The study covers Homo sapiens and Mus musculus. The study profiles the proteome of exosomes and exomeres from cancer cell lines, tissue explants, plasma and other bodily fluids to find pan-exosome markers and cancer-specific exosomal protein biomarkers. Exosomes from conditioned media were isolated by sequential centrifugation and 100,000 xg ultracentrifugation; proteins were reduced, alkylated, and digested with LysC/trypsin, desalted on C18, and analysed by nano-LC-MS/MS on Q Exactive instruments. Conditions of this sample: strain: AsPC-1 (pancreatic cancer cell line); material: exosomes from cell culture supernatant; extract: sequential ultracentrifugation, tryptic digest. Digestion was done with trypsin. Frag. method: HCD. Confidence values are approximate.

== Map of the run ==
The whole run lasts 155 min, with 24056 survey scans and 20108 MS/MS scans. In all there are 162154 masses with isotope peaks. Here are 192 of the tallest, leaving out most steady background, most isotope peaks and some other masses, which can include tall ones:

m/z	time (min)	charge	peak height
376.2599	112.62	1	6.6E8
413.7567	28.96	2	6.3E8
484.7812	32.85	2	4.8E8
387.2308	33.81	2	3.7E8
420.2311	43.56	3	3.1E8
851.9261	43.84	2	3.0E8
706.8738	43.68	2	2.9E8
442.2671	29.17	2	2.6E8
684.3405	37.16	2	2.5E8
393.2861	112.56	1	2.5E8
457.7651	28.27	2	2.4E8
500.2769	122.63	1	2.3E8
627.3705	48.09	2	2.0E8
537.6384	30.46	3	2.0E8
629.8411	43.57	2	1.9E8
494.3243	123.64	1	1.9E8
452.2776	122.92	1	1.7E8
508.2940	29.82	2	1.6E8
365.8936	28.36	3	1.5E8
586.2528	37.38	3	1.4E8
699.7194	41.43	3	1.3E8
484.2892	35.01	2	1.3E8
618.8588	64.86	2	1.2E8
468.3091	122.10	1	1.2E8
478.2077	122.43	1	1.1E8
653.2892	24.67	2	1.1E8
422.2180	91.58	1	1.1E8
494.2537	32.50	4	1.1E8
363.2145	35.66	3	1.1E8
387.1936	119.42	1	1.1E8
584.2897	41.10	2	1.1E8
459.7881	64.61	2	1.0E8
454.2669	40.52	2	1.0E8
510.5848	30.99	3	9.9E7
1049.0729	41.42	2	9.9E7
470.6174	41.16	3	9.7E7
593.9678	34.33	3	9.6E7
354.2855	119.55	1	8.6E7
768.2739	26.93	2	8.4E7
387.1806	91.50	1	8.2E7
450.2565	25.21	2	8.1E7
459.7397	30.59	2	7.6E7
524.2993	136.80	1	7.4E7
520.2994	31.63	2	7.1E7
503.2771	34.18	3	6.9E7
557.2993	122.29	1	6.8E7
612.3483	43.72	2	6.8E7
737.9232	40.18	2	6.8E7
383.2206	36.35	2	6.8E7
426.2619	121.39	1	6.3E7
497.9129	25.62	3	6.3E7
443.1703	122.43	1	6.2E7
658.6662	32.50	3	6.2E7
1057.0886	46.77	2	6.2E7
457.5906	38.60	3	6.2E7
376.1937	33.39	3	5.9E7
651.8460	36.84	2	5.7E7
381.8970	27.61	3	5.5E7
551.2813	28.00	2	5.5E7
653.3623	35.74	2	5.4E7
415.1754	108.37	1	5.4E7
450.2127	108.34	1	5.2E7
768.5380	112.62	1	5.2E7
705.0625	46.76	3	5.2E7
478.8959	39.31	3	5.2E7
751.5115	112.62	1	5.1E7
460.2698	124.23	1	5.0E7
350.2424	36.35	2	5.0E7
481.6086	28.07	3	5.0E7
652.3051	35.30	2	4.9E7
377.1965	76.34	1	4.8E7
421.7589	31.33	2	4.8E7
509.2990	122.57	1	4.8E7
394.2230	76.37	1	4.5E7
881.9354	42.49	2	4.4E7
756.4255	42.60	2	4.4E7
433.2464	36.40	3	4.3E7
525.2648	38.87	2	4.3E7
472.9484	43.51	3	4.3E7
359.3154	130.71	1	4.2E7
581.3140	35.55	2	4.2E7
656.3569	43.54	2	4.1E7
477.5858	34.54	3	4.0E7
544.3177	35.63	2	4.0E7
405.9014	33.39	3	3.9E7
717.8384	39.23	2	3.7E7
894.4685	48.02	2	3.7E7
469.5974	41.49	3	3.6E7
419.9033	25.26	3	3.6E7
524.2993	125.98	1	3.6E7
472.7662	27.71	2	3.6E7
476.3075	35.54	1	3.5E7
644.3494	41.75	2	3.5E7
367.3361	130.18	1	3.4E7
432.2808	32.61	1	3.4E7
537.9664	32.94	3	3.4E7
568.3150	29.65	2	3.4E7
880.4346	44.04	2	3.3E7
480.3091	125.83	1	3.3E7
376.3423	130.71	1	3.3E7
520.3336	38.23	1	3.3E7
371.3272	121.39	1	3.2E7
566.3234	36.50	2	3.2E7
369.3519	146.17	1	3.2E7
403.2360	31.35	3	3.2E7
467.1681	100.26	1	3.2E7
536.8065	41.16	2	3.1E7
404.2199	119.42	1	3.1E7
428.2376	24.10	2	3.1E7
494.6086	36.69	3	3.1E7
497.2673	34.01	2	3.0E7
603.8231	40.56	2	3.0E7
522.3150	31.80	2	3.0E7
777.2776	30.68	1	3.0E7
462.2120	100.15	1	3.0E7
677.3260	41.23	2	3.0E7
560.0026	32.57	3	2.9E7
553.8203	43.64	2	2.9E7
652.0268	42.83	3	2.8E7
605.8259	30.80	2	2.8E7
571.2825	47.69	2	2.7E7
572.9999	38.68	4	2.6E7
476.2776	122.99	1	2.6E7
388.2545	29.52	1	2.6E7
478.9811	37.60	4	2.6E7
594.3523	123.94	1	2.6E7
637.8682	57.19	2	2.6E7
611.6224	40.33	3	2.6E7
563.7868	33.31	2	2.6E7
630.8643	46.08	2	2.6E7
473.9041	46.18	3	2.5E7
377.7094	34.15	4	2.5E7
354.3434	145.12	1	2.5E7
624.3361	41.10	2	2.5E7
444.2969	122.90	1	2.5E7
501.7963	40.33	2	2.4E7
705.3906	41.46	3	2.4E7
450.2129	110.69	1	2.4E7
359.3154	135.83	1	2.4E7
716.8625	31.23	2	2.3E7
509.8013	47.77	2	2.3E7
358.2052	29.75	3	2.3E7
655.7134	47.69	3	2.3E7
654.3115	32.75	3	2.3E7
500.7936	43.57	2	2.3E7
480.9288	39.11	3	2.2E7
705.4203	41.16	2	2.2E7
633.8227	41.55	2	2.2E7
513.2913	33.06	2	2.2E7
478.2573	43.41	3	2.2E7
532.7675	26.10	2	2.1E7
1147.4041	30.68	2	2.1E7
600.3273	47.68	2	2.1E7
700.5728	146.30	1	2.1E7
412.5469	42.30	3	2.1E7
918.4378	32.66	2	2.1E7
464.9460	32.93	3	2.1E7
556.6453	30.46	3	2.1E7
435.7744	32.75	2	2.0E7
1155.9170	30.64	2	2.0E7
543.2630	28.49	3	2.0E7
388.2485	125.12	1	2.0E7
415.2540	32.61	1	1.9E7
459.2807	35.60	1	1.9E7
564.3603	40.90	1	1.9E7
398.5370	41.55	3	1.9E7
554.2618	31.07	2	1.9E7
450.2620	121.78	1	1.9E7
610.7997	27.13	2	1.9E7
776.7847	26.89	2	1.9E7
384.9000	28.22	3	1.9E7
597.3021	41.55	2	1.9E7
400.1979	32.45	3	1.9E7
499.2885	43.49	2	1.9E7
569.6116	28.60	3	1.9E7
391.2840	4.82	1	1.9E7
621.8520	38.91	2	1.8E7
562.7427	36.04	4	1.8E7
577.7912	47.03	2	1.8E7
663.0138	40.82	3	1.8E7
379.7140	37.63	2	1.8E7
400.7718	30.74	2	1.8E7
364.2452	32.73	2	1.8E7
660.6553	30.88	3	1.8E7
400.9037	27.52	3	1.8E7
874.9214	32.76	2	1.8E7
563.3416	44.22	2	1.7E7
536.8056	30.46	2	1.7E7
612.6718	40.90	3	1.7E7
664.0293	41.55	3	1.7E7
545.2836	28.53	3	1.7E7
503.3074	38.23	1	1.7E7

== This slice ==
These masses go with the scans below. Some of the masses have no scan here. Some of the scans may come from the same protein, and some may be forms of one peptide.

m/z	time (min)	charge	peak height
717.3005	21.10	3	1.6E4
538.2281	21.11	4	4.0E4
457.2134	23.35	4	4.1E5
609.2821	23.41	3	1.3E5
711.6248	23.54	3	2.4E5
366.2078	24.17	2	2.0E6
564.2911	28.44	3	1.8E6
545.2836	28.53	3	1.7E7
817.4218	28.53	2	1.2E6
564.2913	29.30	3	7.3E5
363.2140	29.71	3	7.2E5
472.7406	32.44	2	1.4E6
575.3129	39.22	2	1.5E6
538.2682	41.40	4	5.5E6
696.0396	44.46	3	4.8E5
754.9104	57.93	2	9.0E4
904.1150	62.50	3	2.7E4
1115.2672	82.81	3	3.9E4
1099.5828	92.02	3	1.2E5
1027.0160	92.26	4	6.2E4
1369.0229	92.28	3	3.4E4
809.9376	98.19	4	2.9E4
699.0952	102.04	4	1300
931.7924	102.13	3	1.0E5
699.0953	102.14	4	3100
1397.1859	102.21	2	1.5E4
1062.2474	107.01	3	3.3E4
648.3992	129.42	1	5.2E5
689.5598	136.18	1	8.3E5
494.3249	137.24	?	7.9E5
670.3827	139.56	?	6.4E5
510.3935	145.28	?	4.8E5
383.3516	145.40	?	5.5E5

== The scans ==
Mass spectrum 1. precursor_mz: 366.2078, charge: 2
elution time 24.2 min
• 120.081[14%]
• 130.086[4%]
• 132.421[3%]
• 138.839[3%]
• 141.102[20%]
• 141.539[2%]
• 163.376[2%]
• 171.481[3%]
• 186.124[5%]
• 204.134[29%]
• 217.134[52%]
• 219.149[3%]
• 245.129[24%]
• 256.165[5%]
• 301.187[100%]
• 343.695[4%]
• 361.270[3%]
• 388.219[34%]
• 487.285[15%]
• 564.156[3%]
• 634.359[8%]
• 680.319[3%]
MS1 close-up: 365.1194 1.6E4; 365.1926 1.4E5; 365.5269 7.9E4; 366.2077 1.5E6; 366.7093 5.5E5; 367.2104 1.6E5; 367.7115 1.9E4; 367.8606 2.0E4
Proposed peptide: PFSVGPK
Posterior probability: 80%
Competing matches: nothing close
Matched peaks:
ion	m/z
immonium F	120.081
y1-NH3	130.086
a2	217.134
b2	245.129
y3	301.187
y5	487.285
y6	634.359

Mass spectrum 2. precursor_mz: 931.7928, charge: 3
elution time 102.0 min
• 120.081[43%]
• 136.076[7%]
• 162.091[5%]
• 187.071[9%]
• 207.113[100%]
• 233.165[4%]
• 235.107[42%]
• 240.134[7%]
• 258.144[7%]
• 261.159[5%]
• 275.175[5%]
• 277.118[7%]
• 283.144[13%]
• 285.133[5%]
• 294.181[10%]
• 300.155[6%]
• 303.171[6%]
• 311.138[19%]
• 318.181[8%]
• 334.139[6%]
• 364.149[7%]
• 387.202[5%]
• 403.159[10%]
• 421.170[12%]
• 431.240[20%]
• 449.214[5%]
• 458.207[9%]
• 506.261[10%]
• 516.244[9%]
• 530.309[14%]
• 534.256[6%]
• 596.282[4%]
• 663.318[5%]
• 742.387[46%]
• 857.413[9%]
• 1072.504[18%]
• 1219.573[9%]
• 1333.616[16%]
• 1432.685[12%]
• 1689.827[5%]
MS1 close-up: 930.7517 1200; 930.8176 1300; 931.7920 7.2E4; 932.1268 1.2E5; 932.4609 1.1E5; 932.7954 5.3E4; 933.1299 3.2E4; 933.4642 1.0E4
Proposed peptide: SFEGLFYFLGSIVNFSQDPDVHFK
Posterior probability: 99%
Competing matches: nothing close
Matched peaks:
ion	m/z
immonium F	120.081
immonium Y	136.076
internal EG	187.071
a2	207.113
internal LF-CO	233.165
b2	235.107
internal LGS-H2O	240.134
internal LGS	258.144
internal LF	261.159
internal FE	277.118
internal FY-CO	283.144
internal HF	285.133
y2	294.181
internal EGL	300.155
internal FY	311.138
internal GLF	318.181
internal FEG	334.139
b3	364.149
b4-H2O	403.159
b4	421.170
y3	431.240
internal PDVH	449.214
internal FYF	458.207
a5	506.261
b5-H2O	516.244
y4	530.309
b5	534.256
internal PDVHF	596.282
b6-H2O	663.318
y6	742.387
y7	857.413
y9	1072.504
y10	1219.573
y11	1333.616
y12	1432.685
y15	1689.827

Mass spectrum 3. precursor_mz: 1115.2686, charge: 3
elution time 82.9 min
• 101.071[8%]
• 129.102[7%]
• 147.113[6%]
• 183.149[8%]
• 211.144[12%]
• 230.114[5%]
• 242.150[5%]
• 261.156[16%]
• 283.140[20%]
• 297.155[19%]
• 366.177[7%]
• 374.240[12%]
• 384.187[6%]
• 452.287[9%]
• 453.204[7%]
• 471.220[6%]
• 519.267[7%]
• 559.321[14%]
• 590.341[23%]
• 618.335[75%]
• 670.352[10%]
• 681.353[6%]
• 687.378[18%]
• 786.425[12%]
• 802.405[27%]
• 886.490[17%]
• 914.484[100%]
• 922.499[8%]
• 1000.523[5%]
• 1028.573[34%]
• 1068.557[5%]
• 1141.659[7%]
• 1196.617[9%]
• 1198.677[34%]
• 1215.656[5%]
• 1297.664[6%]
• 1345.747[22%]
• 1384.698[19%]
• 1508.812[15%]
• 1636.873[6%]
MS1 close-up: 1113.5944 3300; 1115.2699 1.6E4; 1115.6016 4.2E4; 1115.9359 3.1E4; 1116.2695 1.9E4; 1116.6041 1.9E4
Proposed peptide: RFQSVPAQPGQTSPLLQYFGILLDQGQLNK
Posterior probability: 99%
Competing matches: nothing close
Matched peaks:
ion	m/z
immonium Q	101.071
y1-H2O	129.102
y1	147.113
internal PL-CO	183.149
internal PL	211.144
internal QT	230.114
internal LQ	242.150
y2	261.156
internal QPG	283.140
internal PAQ	297.155
y3	374.240
internal PGQT	384.187
internal PLLQ	452.287
internal PGQTS	471.220
b4	519.267
y5	559.321
a5	590.341
b5	618.335
y6-NH3	670.352
y6	687.378
b7	786.425
y7	802.405
a8	886.490
b8	914.484
y9	1028.573
b10	1068.557
y10	1141.659
b11	1196.617
y11	1198.677
y22²⁺	1215.656
b12	1297.664
y12	1345.747
b13	1384.698
y13	1508.812
y14	1636.873

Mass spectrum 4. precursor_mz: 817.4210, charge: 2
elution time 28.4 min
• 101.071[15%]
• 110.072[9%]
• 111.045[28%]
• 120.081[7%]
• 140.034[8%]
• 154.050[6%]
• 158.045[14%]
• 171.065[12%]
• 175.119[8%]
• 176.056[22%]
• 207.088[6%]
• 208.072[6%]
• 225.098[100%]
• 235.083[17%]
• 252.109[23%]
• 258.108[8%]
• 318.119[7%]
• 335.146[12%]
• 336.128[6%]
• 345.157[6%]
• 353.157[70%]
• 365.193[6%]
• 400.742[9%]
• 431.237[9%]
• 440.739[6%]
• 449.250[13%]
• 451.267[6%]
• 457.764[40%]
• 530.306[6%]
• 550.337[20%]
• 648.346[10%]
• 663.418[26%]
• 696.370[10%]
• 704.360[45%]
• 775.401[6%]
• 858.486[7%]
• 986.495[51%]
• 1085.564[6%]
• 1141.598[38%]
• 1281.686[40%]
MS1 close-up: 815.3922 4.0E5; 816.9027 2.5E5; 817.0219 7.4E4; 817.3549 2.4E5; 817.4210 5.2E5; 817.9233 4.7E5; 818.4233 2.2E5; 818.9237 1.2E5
Proposed peptide: SHQPVVPNAPPAYEK
Posterior probability: 90%
Competing matches: nothing close
Matched peaks:
ion	m/z
immonium Q	101.071
immonium H	110.072
b2-H2O	207.088
b2	225.098
b3-H2O	335.146
b3-NH3	336.128
b3	353.157
b6	648.346
y13-H2O²⁺	696.370
y6	704.360
y7	775.401
y9	986.495
y10	1085.564
y12	1281.686

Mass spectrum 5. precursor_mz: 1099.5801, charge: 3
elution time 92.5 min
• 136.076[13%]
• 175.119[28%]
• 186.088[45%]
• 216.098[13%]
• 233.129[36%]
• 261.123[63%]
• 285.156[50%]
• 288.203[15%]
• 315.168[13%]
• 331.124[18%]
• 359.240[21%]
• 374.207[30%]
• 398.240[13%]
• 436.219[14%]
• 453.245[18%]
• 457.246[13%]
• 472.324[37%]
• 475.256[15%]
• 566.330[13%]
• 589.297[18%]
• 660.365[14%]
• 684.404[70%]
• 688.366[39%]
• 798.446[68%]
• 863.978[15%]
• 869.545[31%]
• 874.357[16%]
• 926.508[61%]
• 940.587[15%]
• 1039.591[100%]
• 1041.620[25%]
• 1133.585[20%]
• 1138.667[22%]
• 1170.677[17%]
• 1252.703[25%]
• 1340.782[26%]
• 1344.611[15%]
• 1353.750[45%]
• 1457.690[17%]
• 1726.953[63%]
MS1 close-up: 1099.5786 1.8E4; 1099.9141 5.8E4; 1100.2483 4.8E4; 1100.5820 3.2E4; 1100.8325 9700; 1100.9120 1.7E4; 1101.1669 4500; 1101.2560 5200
Proposed peptide: GQVLSVC(+57.02)VEEENIIPYITNVLQNPDLALR
Posterior probability: 99%
Competing matches: nothing close
Matched peaks:
ion	m/z
immonium Y	136.076
y1	175.119
b2	186.088
internal TN	216.098
internal PY-CO	233.129
internal PY	261.123
b3	285.156
y2	288.203
internal TNV	315.168
y3	359.240
internal IPY	374.207
b4	398.240
internal LQNP	453.245
y4	472.324
internal PYIT	475.256
b6-H2O	566.330
internal PYITN	589.297
y6	684.404
internal PYITNV	688.366
y7	798.446
y15²⁺	863.978
y8	926.508
y9	1039.591
y10	1138.667
y11	1252.703
b12	1344.611
y12	1353.750
b13	1457.690
y15	1726.953

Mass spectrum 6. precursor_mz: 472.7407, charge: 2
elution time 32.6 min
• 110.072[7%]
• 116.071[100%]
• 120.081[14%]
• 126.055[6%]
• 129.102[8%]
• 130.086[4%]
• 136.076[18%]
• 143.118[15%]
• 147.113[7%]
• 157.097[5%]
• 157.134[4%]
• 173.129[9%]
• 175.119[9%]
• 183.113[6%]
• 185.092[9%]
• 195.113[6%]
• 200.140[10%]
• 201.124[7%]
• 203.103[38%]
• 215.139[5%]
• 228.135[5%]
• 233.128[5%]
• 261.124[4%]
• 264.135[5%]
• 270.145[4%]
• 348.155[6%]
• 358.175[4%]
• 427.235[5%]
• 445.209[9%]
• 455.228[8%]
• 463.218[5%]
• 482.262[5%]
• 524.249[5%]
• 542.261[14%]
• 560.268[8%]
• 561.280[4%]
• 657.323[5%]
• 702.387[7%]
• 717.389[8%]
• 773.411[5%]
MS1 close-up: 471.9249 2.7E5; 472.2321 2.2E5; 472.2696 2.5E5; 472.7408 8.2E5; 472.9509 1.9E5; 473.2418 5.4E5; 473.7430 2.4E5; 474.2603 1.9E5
Proposed peptide: LSSPPPYSP
Posterior probability: 99%
Competing matches: nothing close
Matched peaks:
ion	m/z
y1	116.071
immonium Y	136.076
a2	173.129
b2-H2O	183.113
y2-H2O	185.092
internal PP	195.113
b2	201.124
y2	203.103
internal PY-CO	233.128
internal PY	261.124
b3-H2O	270.145
y3-H2O	348.155
internal PPY	358.175
y4-H2O	445.209
internal PPPY	455.228
y4	463.218
b5	482.262
y5-H2O	542.261
y5	560.268
y6	657.323

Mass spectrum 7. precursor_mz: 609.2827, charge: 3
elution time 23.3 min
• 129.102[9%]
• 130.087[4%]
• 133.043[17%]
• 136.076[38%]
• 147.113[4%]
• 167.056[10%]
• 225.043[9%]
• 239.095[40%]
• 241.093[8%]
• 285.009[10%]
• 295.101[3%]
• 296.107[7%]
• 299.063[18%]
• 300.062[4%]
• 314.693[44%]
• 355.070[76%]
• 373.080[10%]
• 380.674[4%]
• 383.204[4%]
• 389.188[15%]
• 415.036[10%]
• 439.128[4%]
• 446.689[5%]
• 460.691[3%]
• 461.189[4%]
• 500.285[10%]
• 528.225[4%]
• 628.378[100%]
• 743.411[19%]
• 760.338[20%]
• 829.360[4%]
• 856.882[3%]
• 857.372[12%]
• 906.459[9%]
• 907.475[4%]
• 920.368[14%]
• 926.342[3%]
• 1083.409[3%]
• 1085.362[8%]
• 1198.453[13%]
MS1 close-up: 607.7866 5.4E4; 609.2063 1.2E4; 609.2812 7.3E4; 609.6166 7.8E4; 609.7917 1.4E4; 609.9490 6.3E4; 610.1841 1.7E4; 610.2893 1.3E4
Proposed peptide: IC(+57.02)RESNC(+57.02)YDPERVK
Posterior probability: 90%
Competing matches: nothing close
Matched peaks:
ion	m/z
y1-H2O	129.102
y1-NH3	130.087
immonium C(cam)	133.043
immonium Y	136.076
y1	147.113
y5²⁺	314.693
b6²⁺	380.674
internal PER	383.204
internal C(+57.02)YD	439.128
b7²⁺	460.691
y5	628.378
y6	743.411
b6	760.338
y13²⁺	856.882
y7	906.459
b7	920.368
b9	1198.453

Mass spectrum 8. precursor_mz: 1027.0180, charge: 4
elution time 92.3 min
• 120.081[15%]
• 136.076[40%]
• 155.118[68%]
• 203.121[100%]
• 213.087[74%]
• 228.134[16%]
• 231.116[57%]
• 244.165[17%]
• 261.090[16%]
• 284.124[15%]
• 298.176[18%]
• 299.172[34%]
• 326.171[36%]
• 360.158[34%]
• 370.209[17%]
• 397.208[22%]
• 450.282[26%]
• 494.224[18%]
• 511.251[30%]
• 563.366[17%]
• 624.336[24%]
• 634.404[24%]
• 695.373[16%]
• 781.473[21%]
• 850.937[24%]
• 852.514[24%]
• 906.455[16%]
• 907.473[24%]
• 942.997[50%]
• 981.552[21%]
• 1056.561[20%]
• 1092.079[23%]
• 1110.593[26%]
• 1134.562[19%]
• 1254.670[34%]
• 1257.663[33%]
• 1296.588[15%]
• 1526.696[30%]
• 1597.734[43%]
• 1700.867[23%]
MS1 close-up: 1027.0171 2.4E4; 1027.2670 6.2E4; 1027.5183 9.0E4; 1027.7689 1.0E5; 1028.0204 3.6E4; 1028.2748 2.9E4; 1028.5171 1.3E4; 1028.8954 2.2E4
Proposed peptide: VMEYINRLDNYDAPDIANIAISNELFEEAFAIFRK
Posterior probability: 99%
Competing matches: nothing close
Matched peaks:
ion	m/z
immonium F	120.081
immonium Y	136.076
a2	203.121
internal PD	213.087
internal IN	228.134
b2	231.116
internal ME	261.090
internal DAP	284.124
internal IAN	299.172
internal PDI	326.171
b3	360.158
internal ANIA	370.209
internal APDI	397.208
y3	450.282
internal PDIAN	511.251
y4	563.366
internal PDIANI	624.336
y5	634.404
y6	781.473
y14²⁺	850.937
y7	852.514
b7	906.455
y15²⁺	907.473
y16²⁺	942.997
y8	981.552
y18²⁺	1056.561
y19²⁺	1092.079
y9	1110.593
b9	1134.562
y22²⁺	1254.670
y10	1257.663
b12	1526.696
b13	1597.734
y14	1700.867

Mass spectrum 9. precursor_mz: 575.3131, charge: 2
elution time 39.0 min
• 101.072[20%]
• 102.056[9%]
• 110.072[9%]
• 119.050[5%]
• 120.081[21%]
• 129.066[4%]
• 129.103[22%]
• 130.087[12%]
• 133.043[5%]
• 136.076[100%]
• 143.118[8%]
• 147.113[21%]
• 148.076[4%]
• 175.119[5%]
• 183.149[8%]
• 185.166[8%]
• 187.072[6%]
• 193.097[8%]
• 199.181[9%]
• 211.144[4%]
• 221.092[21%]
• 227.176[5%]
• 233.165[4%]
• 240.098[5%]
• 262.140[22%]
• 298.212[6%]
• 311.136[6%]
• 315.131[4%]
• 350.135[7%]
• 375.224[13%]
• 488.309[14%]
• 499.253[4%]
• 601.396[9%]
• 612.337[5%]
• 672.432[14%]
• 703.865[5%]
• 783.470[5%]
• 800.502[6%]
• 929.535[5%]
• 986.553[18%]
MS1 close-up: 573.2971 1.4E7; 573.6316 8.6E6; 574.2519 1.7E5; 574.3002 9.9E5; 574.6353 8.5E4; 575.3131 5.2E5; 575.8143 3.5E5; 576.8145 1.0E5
Proposed peptide: YGEQALLIDK
Posterior probability: 99%
Competing matches: nothing close
Matched peaks:
ion	m/z
immonium Q	101.072
immonium E	102.056
y1-H2O	129.103
y1-NH3	130.087
immonium Y	136.076
y1	147.113
internal GE	187.072
a2	193.097
internal LL-CO	199.181
b2	221.092
internal LL	227.176
y2	262.140
internal ALL	298.212
internal GEQ	315.131
b3	350.135
y3	375.224
y4	488.309
y5	601.396
y6	672.432
y8	929.535
y9	986.553

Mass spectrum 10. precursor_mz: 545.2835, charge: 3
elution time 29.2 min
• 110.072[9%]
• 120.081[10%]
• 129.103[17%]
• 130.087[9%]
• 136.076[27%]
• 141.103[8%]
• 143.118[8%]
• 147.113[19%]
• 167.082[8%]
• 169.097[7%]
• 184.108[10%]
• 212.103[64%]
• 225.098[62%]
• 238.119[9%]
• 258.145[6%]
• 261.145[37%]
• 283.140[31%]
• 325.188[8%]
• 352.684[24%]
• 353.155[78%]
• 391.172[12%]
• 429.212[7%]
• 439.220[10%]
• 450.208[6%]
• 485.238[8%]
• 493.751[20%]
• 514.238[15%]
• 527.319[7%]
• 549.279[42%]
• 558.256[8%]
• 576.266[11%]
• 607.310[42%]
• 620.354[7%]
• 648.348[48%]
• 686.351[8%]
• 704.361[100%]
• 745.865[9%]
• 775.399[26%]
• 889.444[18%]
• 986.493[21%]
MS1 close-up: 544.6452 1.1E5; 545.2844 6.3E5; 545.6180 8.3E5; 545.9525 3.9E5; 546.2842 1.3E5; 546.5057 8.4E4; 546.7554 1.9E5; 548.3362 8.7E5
The same neutral mass as scan 4, in a different charge state. Shared peaks include that scan's b2, b3, b6, y6, y7 and y9.
Proposed peptide: SHQPVVPNAPPAYEK
Posterior probability: 99%
Competing matches: nothing close
Matched peaks:
ion	m/z
immonium H	110.072
y1-H2O	129.103
y1-NH3	130.087
immonium Y	136.076
internal AP-CO	141.103
y1	147.113
internal AP	169.097
internal PN-CO	184.108
internal PN	212.103
b2	225.098
y2-H2O	258.145
internal PNA	283.140
internal QPV	325.188
y6²⁺	352.684
b3	353.155
internal PPAY	429.212
y3	439.220
b4	450.208
y9-NH3²⁺	485.238
y9²⁺	493.751
b5	549.279
internal PPAYE	558.256
y5	607.310
a6	620.354
b6	648.348
y6-H2O	686.351
y6	704.361
y7	775.399
y8	889.444
y9	986.493

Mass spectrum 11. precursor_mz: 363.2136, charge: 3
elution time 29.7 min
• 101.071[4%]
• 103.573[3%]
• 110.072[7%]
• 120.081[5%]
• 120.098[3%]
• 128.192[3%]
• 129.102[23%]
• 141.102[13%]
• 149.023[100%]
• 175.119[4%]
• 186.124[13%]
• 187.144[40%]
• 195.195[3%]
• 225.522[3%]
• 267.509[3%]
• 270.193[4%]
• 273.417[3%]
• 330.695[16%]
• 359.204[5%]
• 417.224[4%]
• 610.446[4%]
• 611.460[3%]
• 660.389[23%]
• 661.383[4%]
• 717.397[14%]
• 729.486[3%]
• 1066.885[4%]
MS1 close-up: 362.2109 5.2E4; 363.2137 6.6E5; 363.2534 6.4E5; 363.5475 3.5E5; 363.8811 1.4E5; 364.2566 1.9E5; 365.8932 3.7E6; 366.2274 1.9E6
Proposed peptide: IRTTTSGVPR
Posterior probability: 55%
Competing matches: nothing close
Matched peaks:
ion	m/z
y1	175.119
b3²⁺	186.124
b2	270.193
b7²⁺	359.204
b7	717.397

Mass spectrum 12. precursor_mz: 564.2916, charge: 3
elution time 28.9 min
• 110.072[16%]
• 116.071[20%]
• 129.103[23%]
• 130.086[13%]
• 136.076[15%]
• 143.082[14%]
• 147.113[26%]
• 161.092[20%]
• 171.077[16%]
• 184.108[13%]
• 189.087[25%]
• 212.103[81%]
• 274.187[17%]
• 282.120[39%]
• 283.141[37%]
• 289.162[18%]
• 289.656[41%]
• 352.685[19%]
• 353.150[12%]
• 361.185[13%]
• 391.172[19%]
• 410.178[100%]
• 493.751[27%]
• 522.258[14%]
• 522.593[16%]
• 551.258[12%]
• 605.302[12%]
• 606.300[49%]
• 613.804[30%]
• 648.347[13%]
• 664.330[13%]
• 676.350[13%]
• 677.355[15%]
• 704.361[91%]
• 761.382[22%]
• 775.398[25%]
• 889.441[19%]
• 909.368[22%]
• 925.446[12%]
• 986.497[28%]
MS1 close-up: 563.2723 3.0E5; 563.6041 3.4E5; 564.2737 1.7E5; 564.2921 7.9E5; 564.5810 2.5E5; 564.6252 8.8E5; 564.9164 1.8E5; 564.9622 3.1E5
Proposed peptide: (+57.02)-SHQPVVPNAPPAYEK
Posterior probability: 45%
Competing matches: SH(+57.02)QPVVPNAPPAYEK (prob. 25%)
The doubt is over which residue is modified.
Matched peaks under the best match:
ion	m/z
immonium H	110.072
y1-H2O	129.103
y1-NH3	130.086
immonium Y	136.076
y1	147.113
internal PN-CO	184.108
internal PN	212.103
b2	282.120
internal PNA	283.141
y6²⁺	352.685
b3	410.178
y9²⁺	493.751
b5	606.300
y6	704.361
y7	775.398
y8	889.441
y9	986.497

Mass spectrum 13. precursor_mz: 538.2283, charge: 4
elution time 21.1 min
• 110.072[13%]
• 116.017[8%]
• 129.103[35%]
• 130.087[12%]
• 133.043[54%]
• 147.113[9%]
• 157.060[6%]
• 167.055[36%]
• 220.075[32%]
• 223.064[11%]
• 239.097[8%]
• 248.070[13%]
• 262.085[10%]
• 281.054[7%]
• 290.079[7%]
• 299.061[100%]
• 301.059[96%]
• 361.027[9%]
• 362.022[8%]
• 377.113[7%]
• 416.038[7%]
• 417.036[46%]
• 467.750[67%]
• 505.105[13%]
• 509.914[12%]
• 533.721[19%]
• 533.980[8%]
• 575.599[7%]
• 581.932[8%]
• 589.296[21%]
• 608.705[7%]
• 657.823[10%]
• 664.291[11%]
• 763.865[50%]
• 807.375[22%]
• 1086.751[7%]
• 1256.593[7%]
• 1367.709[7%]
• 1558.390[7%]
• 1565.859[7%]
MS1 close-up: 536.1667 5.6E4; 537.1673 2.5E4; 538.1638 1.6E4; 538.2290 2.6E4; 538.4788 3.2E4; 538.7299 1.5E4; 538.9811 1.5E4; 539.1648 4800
Proposed peptide: C(+57.02)SC(+57.02)ESPDHQDSRLSSQEK
Posterior probability: 90%
Competing matches: nothing close
Matched peaks:
ion	m/z
immonium H	110.072
y1-H2O	129.103
y1-NH3	130.087
a1	133.043
y1	147.113
a2	220.075
b2	248.070
internal C(+57.02)E-CO	262.085
internal C(+57.02)E	290.079
internal SC(+57.02)E	377.113
y8²⁺	467.750
precursor-H2O⁴⁺	533.721
y10²⁺	589.296
b10²⁺	608.705
y11²⁺	657.823
y13²⁺	763.865
y14²⁺	807.375

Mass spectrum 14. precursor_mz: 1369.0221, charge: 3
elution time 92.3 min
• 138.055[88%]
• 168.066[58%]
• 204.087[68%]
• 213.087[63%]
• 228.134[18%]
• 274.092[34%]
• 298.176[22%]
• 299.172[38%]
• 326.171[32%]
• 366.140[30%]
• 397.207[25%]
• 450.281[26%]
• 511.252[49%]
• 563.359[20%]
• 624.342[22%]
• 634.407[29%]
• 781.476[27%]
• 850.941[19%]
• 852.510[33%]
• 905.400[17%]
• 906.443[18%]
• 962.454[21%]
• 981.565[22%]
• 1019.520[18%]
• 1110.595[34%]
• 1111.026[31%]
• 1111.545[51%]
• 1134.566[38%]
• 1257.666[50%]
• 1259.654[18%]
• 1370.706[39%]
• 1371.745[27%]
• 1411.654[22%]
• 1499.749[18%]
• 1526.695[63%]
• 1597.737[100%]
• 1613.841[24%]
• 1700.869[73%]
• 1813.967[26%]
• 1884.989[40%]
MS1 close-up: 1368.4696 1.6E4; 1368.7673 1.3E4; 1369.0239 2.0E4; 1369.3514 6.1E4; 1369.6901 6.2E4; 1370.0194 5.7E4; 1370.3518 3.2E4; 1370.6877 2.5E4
The same neutral mass as scan 8, in a different charge state and at about the same time. Shared peaks include scan 8's y5, y6, y7, y8, y9, y10, y14 and y14²⁺.
Proposed peptide: VMEYINRLDNYDAPDIANIAISNELFEEAFAIFRK
Posterior probability: 99%
Competing matches: nothing close
Matched peaks:
ion	m/z
internal PD	213.087
internal IN	228.134
internal IAN	299.172
internal PDI	326.171
internal APDI	397.207
y3	450.281
internal PDIAN	511.252
y4	563.359
y5	634.407
y6	781.476
y14²⁺	850.941
y7	852.510
b15²⁺	905.400
b7	906.443
y8	981.565
b8	1019.520
y9	1110.595
b19²⁺	1111.026
b9	1134.566
y10	1257.666
b11	1411.654
b12	1526.695
b13	1597.737
y13	1613.841
y14	1700.869
y15	1813.967
y16	1884.989

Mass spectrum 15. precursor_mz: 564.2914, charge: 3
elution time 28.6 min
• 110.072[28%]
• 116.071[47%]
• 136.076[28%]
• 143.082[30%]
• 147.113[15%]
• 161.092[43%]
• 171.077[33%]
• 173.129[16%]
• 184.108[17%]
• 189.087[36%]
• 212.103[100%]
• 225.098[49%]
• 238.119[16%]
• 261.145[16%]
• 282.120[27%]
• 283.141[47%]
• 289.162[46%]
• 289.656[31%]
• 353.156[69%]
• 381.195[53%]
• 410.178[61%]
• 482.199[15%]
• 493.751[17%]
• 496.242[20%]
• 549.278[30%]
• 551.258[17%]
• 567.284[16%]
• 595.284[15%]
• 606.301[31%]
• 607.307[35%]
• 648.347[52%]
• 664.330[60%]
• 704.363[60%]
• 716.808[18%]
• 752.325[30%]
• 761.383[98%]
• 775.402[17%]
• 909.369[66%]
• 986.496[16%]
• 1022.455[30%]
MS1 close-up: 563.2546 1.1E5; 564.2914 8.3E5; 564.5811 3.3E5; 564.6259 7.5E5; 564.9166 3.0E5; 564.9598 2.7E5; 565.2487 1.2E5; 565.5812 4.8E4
Relative to scan 10, the neutral mass is about 57.02 Da heavier. The peaks in common include scan 10's b2, b3, b5, b6 and y1. Shifted by that mass, divided by the ion's charge: that scan's y3 to 496.242, y5 to 664.330, y6 to 761.383, y6²⁺ to 381.195.
Proposed peptide: SHQPVVPNAPPAYE(+57.02)K
Posterior probability: 65%
Competing matches: nothing close
Matched peaks:
ion	m/z
immonium H	110.072
immonium Y	136.076
y1	147.113
b2	225.098
internal PNA	283.141
b3	353.156
y6²⁺	381.195
y3	496.242
b5	549.278
y4	567.284
b6	648.347
y5	664.330
y6	761.383

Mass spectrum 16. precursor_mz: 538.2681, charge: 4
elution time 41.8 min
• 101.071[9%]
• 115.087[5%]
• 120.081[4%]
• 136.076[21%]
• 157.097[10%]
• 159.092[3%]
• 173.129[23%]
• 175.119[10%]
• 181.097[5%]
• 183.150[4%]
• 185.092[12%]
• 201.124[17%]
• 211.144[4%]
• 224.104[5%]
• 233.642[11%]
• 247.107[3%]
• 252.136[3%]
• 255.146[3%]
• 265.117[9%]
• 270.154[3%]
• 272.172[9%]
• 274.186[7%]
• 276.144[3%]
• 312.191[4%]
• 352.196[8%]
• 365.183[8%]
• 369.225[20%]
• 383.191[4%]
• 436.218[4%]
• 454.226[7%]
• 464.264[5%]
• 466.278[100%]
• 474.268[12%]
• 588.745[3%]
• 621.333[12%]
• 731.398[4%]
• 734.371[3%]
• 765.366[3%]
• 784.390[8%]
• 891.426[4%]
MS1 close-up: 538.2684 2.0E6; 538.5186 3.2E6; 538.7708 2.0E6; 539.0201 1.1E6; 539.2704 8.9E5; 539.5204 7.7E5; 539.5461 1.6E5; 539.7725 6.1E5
Proposed peptide: unassigned

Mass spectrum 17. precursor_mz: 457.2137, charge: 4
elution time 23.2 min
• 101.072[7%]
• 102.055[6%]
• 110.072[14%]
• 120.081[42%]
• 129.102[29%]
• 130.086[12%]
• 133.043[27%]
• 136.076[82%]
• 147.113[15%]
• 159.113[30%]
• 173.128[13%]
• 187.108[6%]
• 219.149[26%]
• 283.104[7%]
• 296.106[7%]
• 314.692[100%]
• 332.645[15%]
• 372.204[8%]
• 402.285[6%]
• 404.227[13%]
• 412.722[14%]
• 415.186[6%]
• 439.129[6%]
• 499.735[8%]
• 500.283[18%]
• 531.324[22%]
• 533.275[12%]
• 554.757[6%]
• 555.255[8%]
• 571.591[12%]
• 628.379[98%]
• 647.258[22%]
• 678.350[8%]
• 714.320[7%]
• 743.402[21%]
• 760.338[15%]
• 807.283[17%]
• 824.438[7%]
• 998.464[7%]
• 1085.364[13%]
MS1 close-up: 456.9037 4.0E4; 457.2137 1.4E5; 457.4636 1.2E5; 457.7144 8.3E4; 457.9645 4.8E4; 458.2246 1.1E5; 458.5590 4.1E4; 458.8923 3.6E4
The same neutral mass as scan 7, in a different charge state and at about the same time. Shared peaks include that scan's b6, y1, y5, y5²⁺ and y6.
Proposed peptide: IC(+57.02)RESNC(+57.02)YDPERVK
Posterior probability: 99%
Competing matches: nothing close
Matched peaks:
ion	m/z
immonium E	102.055
y1-H2O	129.102
y1-NH3	130.086
immonium C(cam)	133.043
immonium Y	136.076
y1	147.113
y5²⁺	314.692
y6²⁺	372.204
y3	402.285
internal C(+57.02)YD	439.129
y4	531.324
y13³⁺	571.591
y5	628.379
y6	743.402
b6	760.338

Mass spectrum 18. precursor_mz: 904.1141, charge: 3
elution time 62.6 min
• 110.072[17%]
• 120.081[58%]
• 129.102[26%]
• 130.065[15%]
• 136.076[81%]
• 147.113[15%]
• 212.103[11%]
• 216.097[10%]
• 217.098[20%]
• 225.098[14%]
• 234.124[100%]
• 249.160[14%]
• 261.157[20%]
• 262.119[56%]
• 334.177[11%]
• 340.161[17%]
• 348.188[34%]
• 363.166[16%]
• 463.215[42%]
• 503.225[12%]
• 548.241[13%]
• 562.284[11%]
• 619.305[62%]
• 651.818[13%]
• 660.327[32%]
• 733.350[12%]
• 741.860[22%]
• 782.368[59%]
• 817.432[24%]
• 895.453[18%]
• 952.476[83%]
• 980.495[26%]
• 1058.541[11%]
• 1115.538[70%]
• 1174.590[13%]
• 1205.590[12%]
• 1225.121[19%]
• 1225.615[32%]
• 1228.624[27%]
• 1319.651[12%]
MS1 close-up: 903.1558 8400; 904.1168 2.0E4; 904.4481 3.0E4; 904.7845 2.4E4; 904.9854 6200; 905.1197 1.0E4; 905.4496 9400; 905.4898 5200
Proposed peptide: RC(+57.02)TQALYHSSIEALEVMSDQELK as its M+2 isotope
Posterior probability: 40%
Competing matches: nothing close
Matched peaks:
ion	m/z
immonium H	110.072
y1-H2O	129.102
immonium Y	136.076
y1	147.113

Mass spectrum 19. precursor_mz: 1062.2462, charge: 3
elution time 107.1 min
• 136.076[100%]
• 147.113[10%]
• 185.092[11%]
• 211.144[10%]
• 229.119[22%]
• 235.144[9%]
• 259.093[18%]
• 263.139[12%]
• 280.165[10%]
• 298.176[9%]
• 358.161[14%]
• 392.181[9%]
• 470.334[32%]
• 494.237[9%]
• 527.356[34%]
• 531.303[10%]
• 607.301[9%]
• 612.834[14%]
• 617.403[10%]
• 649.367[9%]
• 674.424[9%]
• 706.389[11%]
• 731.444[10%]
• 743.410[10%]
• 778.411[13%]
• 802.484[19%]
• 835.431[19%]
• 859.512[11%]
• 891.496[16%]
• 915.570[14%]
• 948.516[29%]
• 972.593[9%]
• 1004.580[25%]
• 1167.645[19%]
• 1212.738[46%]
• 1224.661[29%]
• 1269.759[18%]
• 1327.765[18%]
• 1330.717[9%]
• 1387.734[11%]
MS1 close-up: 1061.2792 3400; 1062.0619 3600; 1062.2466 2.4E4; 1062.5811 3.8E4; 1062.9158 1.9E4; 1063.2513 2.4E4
Proposed peptide: none found

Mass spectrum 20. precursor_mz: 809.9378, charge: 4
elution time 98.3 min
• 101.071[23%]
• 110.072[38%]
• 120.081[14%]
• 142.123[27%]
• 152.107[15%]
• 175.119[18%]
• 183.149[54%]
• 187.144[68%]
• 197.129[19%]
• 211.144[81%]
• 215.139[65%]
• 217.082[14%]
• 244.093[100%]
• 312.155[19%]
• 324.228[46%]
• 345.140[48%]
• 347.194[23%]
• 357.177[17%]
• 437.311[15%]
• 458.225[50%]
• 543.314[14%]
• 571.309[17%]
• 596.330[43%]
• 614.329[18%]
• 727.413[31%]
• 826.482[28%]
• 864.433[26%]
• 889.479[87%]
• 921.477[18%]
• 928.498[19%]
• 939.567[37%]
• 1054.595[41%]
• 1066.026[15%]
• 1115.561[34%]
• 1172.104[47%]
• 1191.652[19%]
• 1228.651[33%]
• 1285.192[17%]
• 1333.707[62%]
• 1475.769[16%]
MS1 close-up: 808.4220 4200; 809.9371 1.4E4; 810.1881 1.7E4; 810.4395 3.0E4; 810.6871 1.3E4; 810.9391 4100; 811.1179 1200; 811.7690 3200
Proposed peptide: LTDQLPLIIVC(+57.02)DRFDFVHDLVLYLYR
Posterior probability: 99%
Competing matches: nothing close
Matched peaks:
ion	m/z
immonium Q	101.071
immonium H	110.072
immonium F	120.081
y1	175.119
internal LP-CO	183.149
a2	187.144
b2-H2O	197.129
internal LP	211.144
b2	215.139
internal TD	217.082
internal DQ	244.093
b3-H2O	312.155
internal LPL	324.228
internal TDQ	345.140
internal DQL	357.177
internal LPLI	437.311
b4	458.225
a5	543.314
b5	571.309
y9²⁺	596.330
y4	614.329
y5	727.413
y6	826.482
y21³⁺	889.479
y14²⁺	928.498
y7	939.567
y8	1054.595
y16²⁺	1066.026
y17²⁺	1115.561
y18²⁺	1172.104
y9	1191.652
y19²⁺	1228.651
y20²⁺	1285.192
y21²⁺	1333.707

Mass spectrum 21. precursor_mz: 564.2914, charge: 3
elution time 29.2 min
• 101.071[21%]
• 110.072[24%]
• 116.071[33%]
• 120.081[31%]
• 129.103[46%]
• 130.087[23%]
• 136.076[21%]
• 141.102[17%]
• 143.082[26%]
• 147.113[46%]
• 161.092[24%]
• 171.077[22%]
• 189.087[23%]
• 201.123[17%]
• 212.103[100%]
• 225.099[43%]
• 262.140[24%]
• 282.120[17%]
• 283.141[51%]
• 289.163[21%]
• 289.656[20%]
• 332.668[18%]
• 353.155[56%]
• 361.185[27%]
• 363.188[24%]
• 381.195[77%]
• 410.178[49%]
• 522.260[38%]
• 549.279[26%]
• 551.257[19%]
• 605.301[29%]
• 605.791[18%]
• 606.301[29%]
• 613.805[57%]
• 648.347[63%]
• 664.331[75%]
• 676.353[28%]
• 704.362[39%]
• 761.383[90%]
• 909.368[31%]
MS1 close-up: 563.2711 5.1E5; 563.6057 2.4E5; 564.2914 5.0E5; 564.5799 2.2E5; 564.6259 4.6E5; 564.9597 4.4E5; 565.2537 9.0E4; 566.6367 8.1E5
Relative to scan 10, the neutral mass is about 57.02 Da heavier. Recurring here: scan 10's b2, b3, b5, b6 and y1. Shifted by that mass, divided by the ion's charge: that scan's y5 to 664.331, y6 to 761.383, y6²⁺ to 381.195, y9²⁺ to 522.260.
Proposed peptide: SHQPVVPNAPPAYE(+57.02)K
Posterior probability: 70%
Competing matches: nothing close
Matched peaks:
ion	m/z
immonium Q	101.071
immonium H	110.072
y1-H2O	129.103
y1-NH3	130.087
immonium Y	136.076
y1	147.113
internal PN	212.103
b2	225.099
internal PNA	283.141
y5²⁺	332.668
b3	353.155
y6²⁺	381.195
y9²⁺	522.260
b5	549.279
b6	648.347
y5	664.331
y6	761.383

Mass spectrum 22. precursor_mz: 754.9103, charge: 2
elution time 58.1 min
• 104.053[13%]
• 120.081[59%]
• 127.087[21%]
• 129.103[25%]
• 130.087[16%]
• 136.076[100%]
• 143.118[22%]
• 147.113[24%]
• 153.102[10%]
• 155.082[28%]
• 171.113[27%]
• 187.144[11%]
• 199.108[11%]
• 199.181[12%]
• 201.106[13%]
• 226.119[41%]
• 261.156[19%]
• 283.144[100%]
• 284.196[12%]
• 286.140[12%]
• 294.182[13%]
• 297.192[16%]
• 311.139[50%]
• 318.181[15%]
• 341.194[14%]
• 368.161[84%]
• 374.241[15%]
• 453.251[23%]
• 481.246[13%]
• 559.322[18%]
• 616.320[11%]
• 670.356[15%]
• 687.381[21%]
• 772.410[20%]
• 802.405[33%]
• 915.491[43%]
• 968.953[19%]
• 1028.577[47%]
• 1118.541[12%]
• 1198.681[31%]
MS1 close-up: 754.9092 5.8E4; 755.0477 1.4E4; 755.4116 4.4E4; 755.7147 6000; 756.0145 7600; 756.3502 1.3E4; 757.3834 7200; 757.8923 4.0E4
Compared with scan 3, the neutral mass is about 1834.98 Da lighter. Recurring here: scan 3's y1, y2, y3, y5, y6, y7, y9 and y11.
Proposed peptide: YFGILLDQGQLNK
Posterior probability: 99%
Competing matches: nothing close
Matched peaks:
ion	m/z
immonium F	120.081
y1-H2O	129.103
y1-NH3	130.087
immonium Y	136.076
internal GI-CO	143.118
y1	147.113
internal GI	171.113
y2	261.156
a2	283.144
internal GIL	284.196
b2	311.139
internal FGI	318.181
b3	368.161
y3	374.241
a4	453.251
b4	481.246
y5	559.322
y6-NH3	670.356
y6	687.381
y7	802.405
y8	915.491
y9	1028.577
y11	1198.681

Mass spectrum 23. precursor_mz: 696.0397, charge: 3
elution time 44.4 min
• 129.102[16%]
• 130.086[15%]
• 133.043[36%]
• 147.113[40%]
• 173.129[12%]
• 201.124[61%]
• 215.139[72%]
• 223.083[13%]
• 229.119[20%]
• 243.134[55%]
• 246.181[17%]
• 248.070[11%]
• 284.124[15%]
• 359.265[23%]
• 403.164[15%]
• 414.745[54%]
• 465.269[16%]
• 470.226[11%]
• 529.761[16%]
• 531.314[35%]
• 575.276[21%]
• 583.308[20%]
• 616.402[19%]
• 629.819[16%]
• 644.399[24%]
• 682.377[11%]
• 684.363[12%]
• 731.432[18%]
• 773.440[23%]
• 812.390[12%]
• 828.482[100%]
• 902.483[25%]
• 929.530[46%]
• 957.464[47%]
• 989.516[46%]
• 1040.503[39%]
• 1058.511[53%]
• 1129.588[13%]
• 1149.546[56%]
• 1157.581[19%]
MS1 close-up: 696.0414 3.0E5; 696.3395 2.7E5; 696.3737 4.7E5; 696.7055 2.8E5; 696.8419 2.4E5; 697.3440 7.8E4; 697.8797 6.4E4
Proposed peptide: DIIREGTGDTVTPDASVLVK
Posterior probability: 99%
Competing matches: nothing close
Matched peaks:
ion	m/z
y1-H2O	129.102
y1-NH3	130.086
y1	147.113
a2	201.124
b2	229.119
y2	246.181
internal PDA	284.124
y3	359.265
y8²⁺	414.745
y9²⁺	465.269
b9-H2O²⁺	470.226
b10²⁺	529.761
internal PDASVL	583.308
y6	616.402
b12²⁺	629.819
b6	684.363
y7	731.432
y8	828.482
y9	929.530
b9	957.464
b10-H2O	1040.503
b10	1058.511
a11	1129.588
b11	1157.581

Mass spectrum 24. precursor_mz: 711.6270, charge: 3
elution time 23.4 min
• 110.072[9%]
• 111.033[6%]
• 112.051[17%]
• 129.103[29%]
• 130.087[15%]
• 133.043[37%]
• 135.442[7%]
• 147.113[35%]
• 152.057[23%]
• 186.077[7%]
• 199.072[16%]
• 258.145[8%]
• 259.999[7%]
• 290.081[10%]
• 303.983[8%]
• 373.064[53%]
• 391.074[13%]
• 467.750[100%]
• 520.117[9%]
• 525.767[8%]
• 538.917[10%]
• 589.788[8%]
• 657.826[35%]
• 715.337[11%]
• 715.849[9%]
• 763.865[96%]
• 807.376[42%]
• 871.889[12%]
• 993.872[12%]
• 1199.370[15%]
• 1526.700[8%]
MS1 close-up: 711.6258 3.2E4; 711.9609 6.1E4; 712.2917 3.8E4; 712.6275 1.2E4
Proposed peptide: C(+39.99)SC(+57.02)ESPDHQDSRLSSQEK
Posterior probability: 40%
Competing matches: nothing close
Matched peaks:
ion	m/z
immonium H	110.072
y1-H2O	129.103
y1-NH3	130.087
immonium C(cam)	133.043
y1	147.113
y2-H2O	258.145
internal C(+57.02)E	290.081
b3-H2O	373.064
b3	391.074
y8²⁺	467.750
b4	520.117
y11²⁺	657.826
y12²⁺	715.337
y13²⁺	763.865
y14²⁺	807.376
y15²⁺	871.889
b17²⁺	993.872
b10	1199.370
y13	1526.700

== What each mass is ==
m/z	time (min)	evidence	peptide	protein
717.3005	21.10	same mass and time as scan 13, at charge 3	C(+57.02)SC(+57.02)ESPDHQDSRLSSQEK	Mlana
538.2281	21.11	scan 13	C(+57.02)SC(+57.02)ESPDHQDSRLSSQEK	Mlana
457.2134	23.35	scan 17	IC(+57.02)RESNC(+57.02)YDPERVK	CLTC
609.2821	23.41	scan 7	IC(+57.02)RESNC(+57.02)YDPERVK	CLTC
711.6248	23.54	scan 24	C(+39.99)SC(+57.02)ESPDHQDSRLSSQEK (only a guess)	Mlana, if the peptide is right
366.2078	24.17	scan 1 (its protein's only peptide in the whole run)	PFSVGPK (uncertain)	Uncharacterized protein (Q3UQG2), if the peptide is right (rests on one peptide)
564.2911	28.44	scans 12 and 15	SHQPVVPNAPPAYE(+57.02)K (uncertain)	Mlana, if the peptide is right
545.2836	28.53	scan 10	SHQPVVPNAPPAYEK	Mlana
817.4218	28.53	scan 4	SHQPVVPNAPPAYEK	Mlana
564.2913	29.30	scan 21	SHQPVVPNAPPAYE(+57.02)K (uncertain)	Mlana, if the peptide is right
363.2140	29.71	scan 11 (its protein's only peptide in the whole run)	IRTTTSGVPR (uncertain)	DAG1, if the peptide is right (rests on one peptide)
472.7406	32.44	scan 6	LSSPPPYSP	Mlana
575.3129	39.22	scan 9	YGEQALLIDK	Fkbp6
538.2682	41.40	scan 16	no label	-
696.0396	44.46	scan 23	DIIREGTGDTVTPDASVLVK	Fkbp6
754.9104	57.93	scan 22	YFGILLDQGQLNK	CLTC (or a close relative)
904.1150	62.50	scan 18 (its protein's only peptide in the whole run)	RC(+57.02)TQALYHSSIEALEVMSDQELK as its M+2 isotope (only a guess)	Yars2, if the peptide is right (rests on one peptide)
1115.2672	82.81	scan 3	RFQSVPAQPGQTSPLLQYFGILLDQGQLNK	CLTC
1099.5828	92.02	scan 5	GQVLSVC(+57.02)VEEENIIPYITNVLQNPDLALR	CLTC
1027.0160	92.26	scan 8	VMEYINRLDNYDAPDIANIAISNELFEEAFAIFRK	CLTC
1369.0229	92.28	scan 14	VMEYINRLDNYDAPDIANIAISNELFEEAFAIFRK	CLTC
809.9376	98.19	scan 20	LTDQLPLIIVC(+57.02)DRFDFVHDLVLYLYR	CLTC
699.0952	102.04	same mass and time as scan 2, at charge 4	SFEGLFYFLGSIVNFSQDPDVHFK	CLTC
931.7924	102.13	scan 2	SFEGLFYFLGSIVNFSQDPDVHFK	CLTC
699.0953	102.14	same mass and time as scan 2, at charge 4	SFEGLFYFLGSIVNFSQDPDVHFK	CLTC
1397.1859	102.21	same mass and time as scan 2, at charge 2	SFEGLFYFLGSIVNFSQDPDVHFK	CLTC
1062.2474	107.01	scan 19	no label	-
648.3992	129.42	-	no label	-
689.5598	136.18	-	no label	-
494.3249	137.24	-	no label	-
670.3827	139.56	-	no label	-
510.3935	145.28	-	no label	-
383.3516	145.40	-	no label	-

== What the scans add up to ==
- Scans 2, 3, 5, 7, 8, 14, 17, 20 and 22: 7 peptides of Clathrin heavy chain 1 (CLTC, Q00610, Homo sapiens). These scans cover residues 322-350, 400-429, 707-730, 747-760, 768-793 and 1040-1074 of its 1675 residues. 1 of the peptides could also come from a close relative.
- Scans 4, 6, 10 and 13: 3 peptides of Melan-A (Mlana, Q2TA50, Mus musculus). These scans cover residues 72-113 of its 113 residues. Scans 12, 15, 21 and 24 may belong here too.
- Scans 9 and 23: 2 peptides of Inactive peptidyl-prolyl cis-trans isomerase FKBP6 (Fkbp6, Q91XW8, Mus musculus). These scans cover residues 41-60 and 241-250 of its 327 residues.